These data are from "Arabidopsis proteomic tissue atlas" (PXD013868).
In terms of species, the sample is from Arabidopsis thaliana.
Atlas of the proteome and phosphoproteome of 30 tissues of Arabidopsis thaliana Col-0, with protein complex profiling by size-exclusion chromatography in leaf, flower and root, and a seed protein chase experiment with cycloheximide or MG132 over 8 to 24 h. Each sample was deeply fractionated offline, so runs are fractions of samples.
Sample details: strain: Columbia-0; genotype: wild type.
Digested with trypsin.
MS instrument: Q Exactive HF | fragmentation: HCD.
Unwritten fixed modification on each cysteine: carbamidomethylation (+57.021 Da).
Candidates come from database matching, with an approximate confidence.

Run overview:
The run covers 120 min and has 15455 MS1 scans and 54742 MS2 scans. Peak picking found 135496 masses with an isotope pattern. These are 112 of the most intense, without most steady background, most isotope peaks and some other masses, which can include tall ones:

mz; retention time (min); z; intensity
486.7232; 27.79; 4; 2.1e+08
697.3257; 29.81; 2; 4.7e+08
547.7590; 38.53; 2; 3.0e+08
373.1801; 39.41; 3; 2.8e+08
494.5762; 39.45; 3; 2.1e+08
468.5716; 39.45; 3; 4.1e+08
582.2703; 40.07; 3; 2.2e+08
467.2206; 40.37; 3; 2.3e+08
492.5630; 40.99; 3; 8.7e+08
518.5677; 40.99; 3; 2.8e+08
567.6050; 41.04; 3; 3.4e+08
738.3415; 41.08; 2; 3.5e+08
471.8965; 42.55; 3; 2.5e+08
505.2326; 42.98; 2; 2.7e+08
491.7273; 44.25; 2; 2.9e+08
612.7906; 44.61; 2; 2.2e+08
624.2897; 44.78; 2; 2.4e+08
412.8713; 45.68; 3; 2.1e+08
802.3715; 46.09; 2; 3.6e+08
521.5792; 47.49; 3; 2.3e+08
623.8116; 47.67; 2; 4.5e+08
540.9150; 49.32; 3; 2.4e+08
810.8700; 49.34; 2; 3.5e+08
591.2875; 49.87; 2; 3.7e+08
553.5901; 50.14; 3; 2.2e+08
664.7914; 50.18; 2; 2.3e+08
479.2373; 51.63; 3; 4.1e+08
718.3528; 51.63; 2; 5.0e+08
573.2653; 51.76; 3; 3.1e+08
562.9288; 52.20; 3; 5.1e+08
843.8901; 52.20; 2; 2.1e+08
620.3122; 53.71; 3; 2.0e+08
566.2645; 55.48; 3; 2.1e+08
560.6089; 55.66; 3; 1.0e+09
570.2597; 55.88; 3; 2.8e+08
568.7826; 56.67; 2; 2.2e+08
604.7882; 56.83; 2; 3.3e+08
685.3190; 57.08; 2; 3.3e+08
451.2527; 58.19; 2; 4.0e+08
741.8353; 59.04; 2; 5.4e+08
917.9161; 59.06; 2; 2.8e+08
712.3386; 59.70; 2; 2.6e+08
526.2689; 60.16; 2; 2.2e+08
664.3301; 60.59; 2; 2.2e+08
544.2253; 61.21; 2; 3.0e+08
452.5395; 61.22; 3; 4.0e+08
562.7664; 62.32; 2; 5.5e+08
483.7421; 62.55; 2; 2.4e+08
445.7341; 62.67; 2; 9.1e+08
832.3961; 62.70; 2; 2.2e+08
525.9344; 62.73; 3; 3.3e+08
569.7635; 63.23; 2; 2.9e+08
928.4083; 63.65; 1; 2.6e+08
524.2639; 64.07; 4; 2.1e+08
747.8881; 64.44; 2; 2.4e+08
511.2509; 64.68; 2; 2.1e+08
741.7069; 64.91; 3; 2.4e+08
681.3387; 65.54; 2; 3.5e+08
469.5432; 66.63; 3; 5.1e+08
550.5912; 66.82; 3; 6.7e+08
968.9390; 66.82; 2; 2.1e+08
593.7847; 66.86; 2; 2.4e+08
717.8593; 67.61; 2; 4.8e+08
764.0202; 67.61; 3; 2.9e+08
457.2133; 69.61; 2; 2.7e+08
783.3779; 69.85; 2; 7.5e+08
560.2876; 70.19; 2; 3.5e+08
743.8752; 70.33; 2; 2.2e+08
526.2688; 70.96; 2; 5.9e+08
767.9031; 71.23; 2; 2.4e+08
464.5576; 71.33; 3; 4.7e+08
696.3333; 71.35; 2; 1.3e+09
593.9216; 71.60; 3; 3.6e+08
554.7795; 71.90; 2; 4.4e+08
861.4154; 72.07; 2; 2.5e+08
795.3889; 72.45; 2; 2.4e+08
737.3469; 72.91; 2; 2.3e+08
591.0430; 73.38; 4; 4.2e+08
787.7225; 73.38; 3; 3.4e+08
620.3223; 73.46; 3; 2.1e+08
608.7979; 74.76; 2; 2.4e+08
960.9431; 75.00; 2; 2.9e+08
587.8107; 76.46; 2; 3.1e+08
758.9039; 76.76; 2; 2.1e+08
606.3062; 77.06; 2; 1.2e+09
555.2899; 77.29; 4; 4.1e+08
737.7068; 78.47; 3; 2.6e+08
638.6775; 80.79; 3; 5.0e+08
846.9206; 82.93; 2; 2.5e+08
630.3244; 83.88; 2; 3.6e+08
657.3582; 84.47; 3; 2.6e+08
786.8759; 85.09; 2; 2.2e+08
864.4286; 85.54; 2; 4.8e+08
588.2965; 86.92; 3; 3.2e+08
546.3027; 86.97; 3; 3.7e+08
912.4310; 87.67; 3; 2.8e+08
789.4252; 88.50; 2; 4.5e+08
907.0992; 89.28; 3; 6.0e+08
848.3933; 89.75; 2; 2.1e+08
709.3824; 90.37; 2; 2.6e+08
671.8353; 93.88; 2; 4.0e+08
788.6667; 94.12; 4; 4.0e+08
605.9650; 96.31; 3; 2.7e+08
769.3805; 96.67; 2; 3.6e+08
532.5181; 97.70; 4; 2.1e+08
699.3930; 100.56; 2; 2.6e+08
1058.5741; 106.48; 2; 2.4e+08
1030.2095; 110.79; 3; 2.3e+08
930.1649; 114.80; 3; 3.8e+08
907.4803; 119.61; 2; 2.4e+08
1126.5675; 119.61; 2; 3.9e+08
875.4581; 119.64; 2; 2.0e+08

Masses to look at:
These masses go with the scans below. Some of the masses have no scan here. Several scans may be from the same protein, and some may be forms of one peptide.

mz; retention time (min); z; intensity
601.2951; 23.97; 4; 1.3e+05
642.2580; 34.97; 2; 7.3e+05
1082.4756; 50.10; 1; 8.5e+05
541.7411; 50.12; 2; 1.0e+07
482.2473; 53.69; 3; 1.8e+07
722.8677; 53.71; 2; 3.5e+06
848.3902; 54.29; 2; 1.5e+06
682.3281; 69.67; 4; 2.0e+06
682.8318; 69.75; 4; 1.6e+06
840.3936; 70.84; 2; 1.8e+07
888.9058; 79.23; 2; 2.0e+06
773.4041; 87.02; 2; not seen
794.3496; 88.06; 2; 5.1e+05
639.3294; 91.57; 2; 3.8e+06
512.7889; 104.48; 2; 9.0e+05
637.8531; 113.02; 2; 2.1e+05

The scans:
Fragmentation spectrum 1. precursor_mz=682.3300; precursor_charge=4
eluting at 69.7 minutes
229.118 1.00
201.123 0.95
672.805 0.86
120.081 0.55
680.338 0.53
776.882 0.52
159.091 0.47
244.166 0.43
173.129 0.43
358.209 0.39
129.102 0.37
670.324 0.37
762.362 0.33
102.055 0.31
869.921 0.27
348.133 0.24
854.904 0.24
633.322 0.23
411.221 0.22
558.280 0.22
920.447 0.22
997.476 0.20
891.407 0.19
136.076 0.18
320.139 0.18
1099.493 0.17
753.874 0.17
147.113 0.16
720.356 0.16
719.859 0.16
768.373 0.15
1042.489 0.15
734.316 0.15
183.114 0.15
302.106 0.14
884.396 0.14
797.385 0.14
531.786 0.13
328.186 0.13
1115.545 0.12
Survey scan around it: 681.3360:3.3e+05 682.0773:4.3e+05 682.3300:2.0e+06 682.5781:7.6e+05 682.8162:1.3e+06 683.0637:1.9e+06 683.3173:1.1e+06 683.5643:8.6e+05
Assignment: VEVTVDGGETWNVCALDHQEKPNK picked at isotope +1
Certainty: 0.90
Fragment matches: b2 = 229.118; a2 = 201.123; y13 2+ = 776.882; immonium W = 159.091; y3 = 358.209; y1-H2O = 129.102; y11 2+ = 670.324; immonium E = 102.055; y14 2+ = 869.921; b4-H2O = 411.221; y15 2+ = 920.447; y19 2+ = 1099.493; y1 = 147.113; y12 2+ isotope = 720.356; y12 2+ = 719.859; y13-NH3 2+ = 768.373; b3 = 328.186

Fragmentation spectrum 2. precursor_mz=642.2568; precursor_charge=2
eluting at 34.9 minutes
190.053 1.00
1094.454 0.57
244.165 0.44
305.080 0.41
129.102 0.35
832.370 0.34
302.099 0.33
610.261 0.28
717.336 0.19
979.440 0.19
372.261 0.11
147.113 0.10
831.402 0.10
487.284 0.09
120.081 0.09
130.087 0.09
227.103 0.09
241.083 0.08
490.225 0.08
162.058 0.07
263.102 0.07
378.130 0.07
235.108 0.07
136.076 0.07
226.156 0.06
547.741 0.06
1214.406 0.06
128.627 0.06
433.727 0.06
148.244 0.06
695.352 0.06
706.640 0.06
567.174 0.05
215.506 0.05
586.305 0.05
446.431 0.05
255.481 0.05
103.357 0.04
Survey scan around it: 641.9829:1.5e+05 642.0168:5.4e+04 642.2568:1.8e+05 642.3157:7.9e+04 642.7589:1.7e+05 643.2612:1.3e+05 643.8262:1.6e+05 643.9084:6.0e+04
Assignment: [Acetyl]-M[Oxidation]DFDDDDKPK
Certainty: 0.99
Fragment matches: b1 = 190.053; y9 = 1094.454; y2 = 244.165; b2 = 305.080; y1-H2O = 129.102; y7 = 832.370; p-CH4SO 2+ = 610.261; y6 = 717.336; y8 = 979.440; y3 = 372.261; y1 = 147.113; y4 = 487.284; immonium F = 120.081; y1-NH3 = 130.087; b2-CH4SO = 241.083; y8 2+ = 490.225; a1 = 162.058; int. DF = 263.102; int. DFD = 378.130; int. DF-CO = 235.108; y2-H2O = 226.156; y9 2+ = 547.741; b4 = 567.174

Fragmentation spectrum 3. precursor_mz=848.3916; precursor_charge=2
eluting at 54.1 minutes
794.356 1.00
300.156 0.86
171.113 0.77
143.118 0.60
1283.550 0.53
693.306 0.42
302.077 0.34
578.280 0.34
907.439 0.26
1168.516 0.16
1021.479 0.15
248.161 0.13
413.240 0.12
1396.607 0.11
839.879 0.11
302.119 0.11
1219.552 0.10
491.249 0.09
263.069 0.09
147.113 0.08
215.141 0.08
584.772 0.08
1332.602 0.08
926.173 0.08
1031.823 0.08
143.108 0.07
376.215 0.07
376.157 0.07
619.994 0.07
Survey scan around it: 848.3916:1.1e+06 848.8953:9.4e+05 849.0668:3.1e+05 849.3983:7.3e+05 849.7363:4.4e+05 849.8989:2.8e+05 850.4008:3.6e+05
Assignment: AVELDM[Oxidation]NLTDSDQTK
Certainty: 0.99
Fragment matches: y7 = 794.356; b3 = 300.156; b2 = 171.113; a2 = 143.118; y11 = 1283.550; y6 = 693.306; y5 = 578.280; y8 = 907.439; y10 = 1168.516; y9 = 1021.479; y2 = 248.161; b4 = 413.240; p-NH3 2+ = 839.879; y11-CH4SO = 1219.552; y4 = 491.249; int. DM[Oxidation] = 263.069; y1 = 147.113; int. LT = 215.141; y3 = 376.215; int. LDM[Oxidation] = 376.157

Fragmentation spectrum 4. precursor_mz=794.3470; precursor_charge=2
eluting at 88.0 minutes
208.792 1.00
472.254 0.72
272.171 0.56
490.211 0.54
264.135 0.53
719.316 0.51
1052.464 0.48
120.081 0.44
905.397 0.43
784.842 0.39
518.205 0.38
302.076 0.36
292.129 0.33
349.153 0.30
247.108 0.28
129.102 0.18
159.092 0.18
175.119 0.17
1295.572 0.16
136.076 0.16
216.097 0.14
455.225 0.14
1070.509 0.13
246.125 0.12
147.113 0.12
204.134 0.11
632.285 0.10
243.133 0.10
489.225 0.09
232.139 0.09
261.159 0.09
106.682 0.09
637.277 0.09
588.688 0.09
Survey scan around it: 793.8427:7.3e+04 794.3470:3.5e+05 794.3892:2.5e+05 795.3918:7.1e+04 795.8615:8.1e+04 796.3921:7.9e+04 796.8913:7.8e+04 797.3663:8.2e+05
Assignment: QYGWFWSCPNGGK picked at isotope +1
Certainty: 0.99
Fragment matches: y5 = 472.254; a2 = 264.135; y7 = 719.316; y9 = 1052.464; immonium F = 120.081; y8 = 905.397; p-H2O 2+ = 784.842; b4-NH3 = 518.205; b2 = 292.129; b3 = 349.153; y1-H2O = 129.102; immonium W = 159.092; y11 = 1295.572; immonium Y = 136.076; y5-NH3 = 455.225; y1 = 147.113; y2 = 204.134; y6 = 632.285; y3 = 261.159

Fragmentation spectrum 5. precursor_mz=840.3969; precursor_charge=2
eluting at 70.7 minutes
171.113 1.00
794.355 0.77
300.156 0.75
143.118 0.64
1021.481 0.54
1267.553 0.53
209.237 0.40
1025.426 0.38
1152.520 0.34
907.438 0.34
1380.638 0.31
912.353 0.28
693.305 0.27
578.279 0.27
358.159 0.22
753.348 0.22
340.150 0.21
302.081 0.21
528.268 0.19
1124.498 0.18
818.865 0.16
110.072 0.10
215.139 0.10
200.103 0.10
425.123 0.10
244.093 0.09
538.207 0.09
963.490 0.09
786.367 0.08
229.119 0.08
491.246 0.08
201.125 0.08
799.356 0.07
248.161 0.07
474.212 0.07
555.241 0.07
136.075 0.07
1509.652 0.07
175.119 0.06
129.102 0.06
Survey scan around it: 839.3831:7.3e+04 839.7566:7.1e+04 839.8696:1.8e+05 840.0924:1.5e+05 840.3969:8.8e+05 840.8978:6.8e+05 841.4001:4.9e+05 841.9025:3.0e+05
Relative to scan 3, this peptide measures about 15.99 Da lighter. The peaks in common include that scan's b3, y2, y4, y5, y6, y7, y8 and y9. Shifted by that mass: that scan's y10 to 1152.520, y11 to 1267.553.
Assignment: AVELDMNLTDSDQTK
Certainty: 0.99
Fragment matches: b2 = 171.113; y7 = 794.355; b3 = 300.156; a2 = 143.118; y9 = 1021.481; y11 = 1267.553; y10 = 1152.520; y8 = 907.438; y12 = 1380.638; y6 = 693.305; y5 = 578.279; int. ELD = 358.159; int. ELD-H2O = 340.150; b5 = 528.268; int. LT = 215.139; int. DQ = 244.093; int. VE = 229.119; y4 = 491.246; int. VE-CO = 201.125; y2 = 248.161; y1-H2O = 129.102

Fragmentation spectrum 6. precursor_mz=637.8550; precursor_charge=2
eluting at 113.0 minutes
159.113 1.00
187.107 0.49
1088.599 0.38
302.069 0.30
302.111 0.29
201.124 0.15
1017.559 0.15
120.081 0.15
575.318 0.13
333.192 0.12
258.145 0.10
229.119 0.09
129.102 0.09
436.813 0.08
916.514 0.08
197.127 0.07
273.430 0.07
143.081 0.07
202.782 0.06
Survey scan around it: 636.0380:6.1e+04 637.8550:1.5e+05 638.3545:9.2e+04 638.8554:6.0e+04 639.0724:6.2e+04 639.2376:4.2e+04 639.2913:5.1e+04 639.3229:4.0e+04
Assignment: SVATDLLEIWK
Certainty: 0.99
Fragment matches: a2 = 159.113; b2 = 187.107; y9 = 1088.599; int. DL-CO = 201.124; y8 = 1017.559; y4 = 575.318; y2 = 333.192; b3 = 258.145; int. DL = 229.119; y1-H2O = 129.102; y7 = 916.514

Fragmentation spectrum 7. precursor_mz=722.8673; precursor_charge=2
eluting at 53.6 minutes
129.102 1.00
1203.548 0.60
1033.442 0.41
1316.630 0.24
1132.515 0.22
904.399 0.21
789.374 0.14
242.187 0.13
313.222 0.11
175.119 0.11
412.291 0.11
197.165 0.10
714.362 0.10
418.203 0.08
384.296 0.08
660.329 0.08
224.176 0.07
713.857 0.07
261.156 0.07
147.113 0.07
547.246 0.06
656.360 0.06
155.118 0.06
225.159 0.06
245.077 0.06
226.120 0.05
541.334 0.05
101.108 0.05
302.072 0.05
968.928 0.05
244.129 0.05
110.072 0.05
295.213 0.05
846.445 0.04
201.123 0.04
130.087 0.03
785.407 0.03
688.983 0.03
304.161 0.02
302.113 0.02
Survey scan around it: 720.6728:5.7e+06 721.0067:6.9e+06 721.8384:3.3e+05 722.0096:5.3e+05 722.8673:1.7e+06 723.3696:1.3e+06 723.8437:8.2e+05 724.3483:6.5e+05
Assignment: KLAVEDEIENER
Certainty: 0.99
Fragment matches: y10 = 1203.548; y8 = 1033.442; y11 = 1316.630; y9 = 1132.515; y7 = 904.399; y6 = 789.374; b2 = 242.187; b3 = 313.222; y1 = 175.119; b4 = 412.291; p-H2O 2+ isotope = 714.362; y3 = 418.203; a4 = 384.296; y5 = 660.329; b2-H2O = 224.176; p-H2O 2+ = 713.857; y4 = 547.246; b6 = 656.360; b2-NH3 = 225.159; int. ED = 245.077; b5 = 541.334; a1 = 101.108; b3-H2O = 295.213; b7 = 785.407; y2 = 304.161

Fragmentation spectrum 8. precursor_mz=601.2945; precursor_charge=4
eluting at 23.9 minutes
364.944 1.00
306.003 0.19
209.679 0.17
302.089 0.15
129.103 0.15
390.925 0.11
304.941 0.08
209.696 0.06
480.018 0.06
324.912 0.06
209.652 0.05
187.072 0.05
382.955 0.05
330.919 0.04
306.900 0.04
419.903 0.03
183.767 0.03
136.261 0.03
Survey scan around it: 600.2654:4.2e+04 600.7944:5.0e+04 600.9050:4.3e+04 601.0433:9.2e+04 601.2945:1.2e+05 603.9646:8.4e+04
Assignment: no reliable match

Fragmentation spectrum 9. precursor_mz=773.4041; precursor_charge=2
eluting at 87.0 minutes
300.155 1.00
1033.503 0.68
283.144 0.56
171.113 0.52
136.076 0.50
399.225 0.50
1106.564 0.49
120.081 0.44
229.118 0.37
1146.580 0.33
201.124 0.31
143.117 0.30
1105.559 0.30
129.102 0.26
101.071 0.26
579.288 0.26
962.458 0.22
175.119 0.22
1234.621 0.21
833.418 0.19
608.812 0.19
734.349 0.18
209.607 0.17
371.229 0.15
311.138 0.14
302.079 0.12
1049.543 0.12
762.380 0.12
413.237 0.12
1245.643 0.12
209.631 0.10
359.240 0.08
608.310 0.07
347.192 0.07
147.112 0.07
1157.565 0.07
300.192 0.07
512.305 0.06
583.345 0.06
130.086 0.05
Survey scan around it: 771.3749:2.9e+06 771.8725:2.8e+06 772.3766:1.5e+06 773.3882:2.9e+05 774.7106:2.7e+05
Assignment: AVEVIAEVNSWAEK picked at isotope +1
Certainty: 0.99
Fragment matches: b3 = 300.155; y9 = 1033.503; b2 = 171.113; b4 = 399.225; int. VE = 229.118; y10 = 1146.580; int. VE-CO = 201.124; a2 = 143.117; y1-H2O = 129.102; y8 = 962.458; y7 = 833.418; y6 = 734.349; a4 = 371.229; int. EVIA = 413.237; y11 = 1245.643; y3 = 347.192; y1 = 147.112; b5 = 512.305; b6 = 583.345; y1-NH3 = 130.086

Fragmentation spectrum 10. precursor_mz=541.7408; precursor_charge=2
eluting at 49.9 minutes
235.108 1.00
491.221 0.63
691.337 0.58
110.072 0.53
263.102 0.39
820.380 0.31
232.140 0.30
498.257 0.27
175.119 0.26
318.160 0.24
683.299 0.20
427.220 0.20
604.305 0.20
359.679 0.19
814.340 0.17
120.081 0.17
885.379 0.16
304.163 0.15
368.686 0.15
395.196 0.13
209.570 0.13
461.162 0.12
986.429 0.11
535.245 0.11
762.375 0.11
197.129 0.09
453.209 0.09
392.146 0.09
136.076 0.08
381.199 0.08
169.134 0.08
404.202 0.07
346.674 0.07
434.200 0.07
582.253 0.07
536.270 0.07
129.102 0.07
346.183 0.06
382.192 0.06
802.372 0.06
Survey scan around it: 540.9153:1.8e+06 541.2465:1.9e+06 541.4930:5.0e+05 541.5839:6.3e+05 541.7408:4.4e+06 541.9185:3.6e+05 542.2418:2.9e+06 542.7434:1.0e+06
Assignment: DFESLGSDGR
Certainty: 0.99
Fragment matches: a2 = 235.108; y5 = 491.221; y7 = 691.337; b2 = 263.102; y8 = 820.380; y2 = 232.140; y1 = 175.119; y6 = 604.305; immonium F = 120.081; b4-H2O = 461.162; b3 = 392.146; y4 = 434.200; y8-H2O = 802.372

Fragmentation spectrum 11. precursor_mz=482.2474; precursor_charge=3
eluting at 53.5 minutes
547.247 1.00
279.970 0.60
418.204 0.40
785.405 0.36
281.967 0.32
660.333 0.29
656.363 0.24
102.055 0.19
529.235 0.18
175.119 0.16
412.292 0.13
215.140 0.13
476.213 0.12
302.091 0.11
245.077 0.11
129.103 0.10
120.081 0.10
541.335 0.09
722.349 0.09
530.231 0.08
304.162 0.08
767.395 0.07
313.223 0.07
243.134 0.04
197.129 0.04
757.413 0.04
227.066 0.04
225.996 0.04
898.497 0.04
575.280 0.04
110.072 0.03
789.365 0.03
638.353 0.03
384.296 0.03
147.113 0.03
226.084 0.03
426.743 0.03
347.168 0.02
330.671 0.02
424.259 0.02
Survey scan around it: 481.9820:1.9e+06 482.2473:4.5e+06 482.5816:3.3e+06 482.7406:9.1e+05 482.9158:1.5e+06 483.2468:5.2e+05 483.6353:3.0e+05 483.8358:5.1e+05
The same neutral mass as scan 7, in a different charge state and at about the same time. Recurring here: scan 7's b5, b6, b7, y1, y2, y3, y4 and y5.
Assignment: KLAVEDEIENER
Certainty: 0.99
Fragment matches: y4 = 547.247; y3 = 418.204; b7 = 785.405; y5 = 660.333; b6 = 656.363; immonium E = 102.055; y4-H2O = 529.235; y1 = 175.119; b4 = 412.292; int. ED = 245.077; b5 = 541.335; y2 = 304.162; b7-H2O = 767.395; b3 = 313.223; a7 = 757.413; int. ED-H2O = 227.066; b8 = 898.497; b6-H2O = 638.353; a4 = 384.296; y5 2+ = 330.671
Likely also present: ELFVEGDR (2+, m/z 482.74): b2 = 243.134; y3 = 347.168; y4 = 476.213; y5 = 575.280; y6 = 722.349

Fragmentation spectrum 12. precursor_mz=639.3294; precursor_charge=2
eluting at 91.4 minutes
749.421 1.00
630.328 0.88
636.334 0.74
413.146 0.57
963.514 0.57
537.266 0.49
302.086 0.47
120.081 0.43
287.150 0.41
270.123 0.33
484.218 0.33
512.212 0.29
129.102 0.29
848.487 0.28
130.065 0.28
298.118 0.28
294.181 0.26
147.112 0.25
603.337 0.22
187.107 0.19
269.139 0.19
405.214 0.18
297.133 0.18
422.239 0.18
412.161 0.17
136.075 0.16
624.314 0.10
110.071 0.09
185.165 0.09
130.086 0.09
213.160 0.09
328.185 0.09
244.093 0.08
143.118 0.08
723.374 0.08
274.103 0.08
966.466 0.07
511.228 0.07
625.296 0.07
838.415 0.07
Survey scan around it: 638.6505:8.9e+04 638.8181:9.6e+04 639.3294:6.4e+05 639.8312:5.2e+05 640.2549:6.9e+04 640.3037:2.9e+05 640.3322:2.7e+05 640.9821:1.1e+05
Assignment: QWDVLVDQFK
Certainty: 0.99
Fragment matches: y6 = 749.421; p-H2O 2+ = 630.328; y5 = 636.334; b3-NH3 = 413.146; y8 = 963.514; y4 = 537.266; immonium F = 120.081; a2 = 287.150; b4-NH3 = 512.212; y1-H2O = 129.102; y7 = 848.487; b2-NH3 = 298.118; y2 = 294.181; y1 = 147.112; y3-NH3 = 405.214; b2-H2O = 297.133; y3 = 422.239; b3-H2O = 412.161; b5-H2O = 624.314; int. VL-CO = 185.165; y1-NH3 = 130.086; int. VL = 213.160; int. DVL = 328.185; int. DQ = 244.093; b6-H2O = 723.374; b8-H2O = 966.466; b4-H2O = 511.228; b5-NH3 = 625.296; b7-H2O = 838.415

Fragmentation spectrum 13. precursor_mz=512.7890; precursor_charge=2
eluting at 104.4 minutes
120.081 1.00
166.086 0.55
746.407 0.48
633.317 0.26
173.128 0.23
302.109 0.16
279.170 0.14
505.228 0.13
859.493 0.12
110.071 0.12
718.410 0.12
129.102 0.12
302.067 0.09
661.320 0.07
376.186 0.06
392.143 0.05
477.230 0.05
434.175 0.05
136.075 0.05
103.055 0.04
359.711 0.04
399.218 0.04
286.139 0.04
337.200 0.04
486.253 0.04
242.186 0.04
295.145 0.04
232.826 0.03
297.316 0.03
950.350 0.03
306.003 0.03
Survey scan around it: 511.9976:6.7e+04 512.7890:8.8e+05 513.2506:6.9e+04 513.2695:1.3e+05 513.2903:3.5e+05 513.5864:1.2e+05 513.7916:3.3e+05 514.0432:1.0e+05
Assignment: IKEDFLIF
Certainty: 0.98
Fragment matches: immonium F = 120.081; y1 = 166.086; b6 = 746.407; b5 = 633.317; y2 = 279.170; int. EDFL = 505.228; b7 = 859.493; a6 = 718.410; int. DFL = 376.186; int. EDF = 392.143; b4 = 486.253; b2 = 242.186

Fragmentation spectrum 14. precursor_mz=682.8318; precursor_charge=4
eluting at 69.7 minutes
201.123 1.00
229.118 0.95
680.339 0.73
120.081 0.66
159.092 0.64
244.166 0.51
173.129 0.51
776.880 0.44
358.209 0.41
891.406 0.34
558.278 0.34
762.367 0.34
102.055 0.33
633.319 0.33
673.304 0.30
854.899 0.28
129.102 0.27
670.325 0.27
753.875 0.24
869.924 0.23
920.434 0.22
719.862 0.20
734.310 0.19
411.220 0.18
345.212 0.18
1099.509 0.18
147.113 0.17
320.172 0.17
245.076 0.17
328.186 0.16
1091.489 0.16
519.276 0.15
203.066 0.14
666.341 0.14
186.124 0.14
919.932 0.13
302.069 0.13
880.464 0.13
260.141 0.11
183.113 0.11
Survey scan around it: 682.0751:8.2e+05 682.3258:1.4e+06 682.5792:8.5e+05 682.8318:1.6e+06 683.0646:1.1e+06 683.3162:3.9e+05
Assignment: VEVTVDGGETWNVCALDHQEKPNK picked at isotope +3
Certainty: 0.90
Fragment matches: a2 = 201.123; b2 = 229.118; immonium W = 159.092; y13 2+ = 776.880; y3 = 358.209; immonium E = 102.055; y1-H2O = 129.102; y11 2+ = 670.325; y14 2+ = 869.924; y12 2+ = 719.862; b4-H2O = 411.220; y19 2+ = 1099.509; y1 = 147.113; b3 = 328.186; y7 = 880.464

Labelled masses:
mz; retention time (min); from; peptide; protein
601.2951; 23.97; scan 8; no label; -
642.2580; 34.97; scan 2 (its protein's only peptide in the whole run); [Acetyl]-M[Oxidation]DFDDDDKPK; SIN-like family protein (Q9FGZ3) (rests on one peptide)
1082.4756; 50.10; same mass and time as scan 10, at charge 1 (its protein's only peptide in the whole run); DFESLGSDGR; Y14 (rests on one peptide)
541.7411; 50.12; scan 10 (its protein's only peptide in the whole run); DFESLGSDGR; Y14 (rests on one peptide)
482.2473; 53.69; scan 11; KLAVEDEIENER; At2g20280
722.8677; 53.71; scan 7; KLAVEDEIENER; At2g20280
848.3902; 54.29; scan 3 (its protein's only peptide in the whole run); AVELDM[Oxidation]NLTDSDQTK; MCO15.16 (rests on one peptide)
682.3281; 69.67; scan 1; VEVTVDGGETWNVCALDHQEKPNK picked at isotope +1; NIA2
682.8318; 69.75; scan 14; VEVTVDGGETWNVCALDHQEKPNK picked at isotope +3; NIA2
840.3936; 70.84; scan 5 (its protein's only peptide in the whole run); AVELDMNLTDSDQTK; MCO15.16 (rests on one peptide)
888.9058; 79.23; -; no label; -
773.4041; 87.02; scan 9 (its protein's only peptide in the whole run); AVEVIAEVNSWAEK picked at isotope +1; At1g47710 (rests on one peptide)
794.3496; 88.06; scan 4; QYGWFWSCPNGGK picked at isotope +1; At2g20280
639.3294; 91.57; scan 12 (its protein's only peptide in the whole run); QWDVLVDQFK; MAEA (rests on one peptide)
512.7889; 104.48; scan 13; IKEDFLIF; NIA2
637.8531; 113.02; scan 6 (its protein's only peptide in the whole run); SVATDLLEIWK; TFIIS (rests on one peptide)

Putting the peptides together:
- Scans 1, 13 and 14: 2 peptides of Nitrate reductase [NADH] 2 (NIA2, P11035). These scans cover residues 404-427 and 910-917 of its 917 residues.
- Scans 4, 7 and 11: 2 peptides of Zinc finger CCCH domain-containing protein 21 (At2g20280, Q9SK74). These scans cover residues 176-188 and 217-228 of its 371 residues.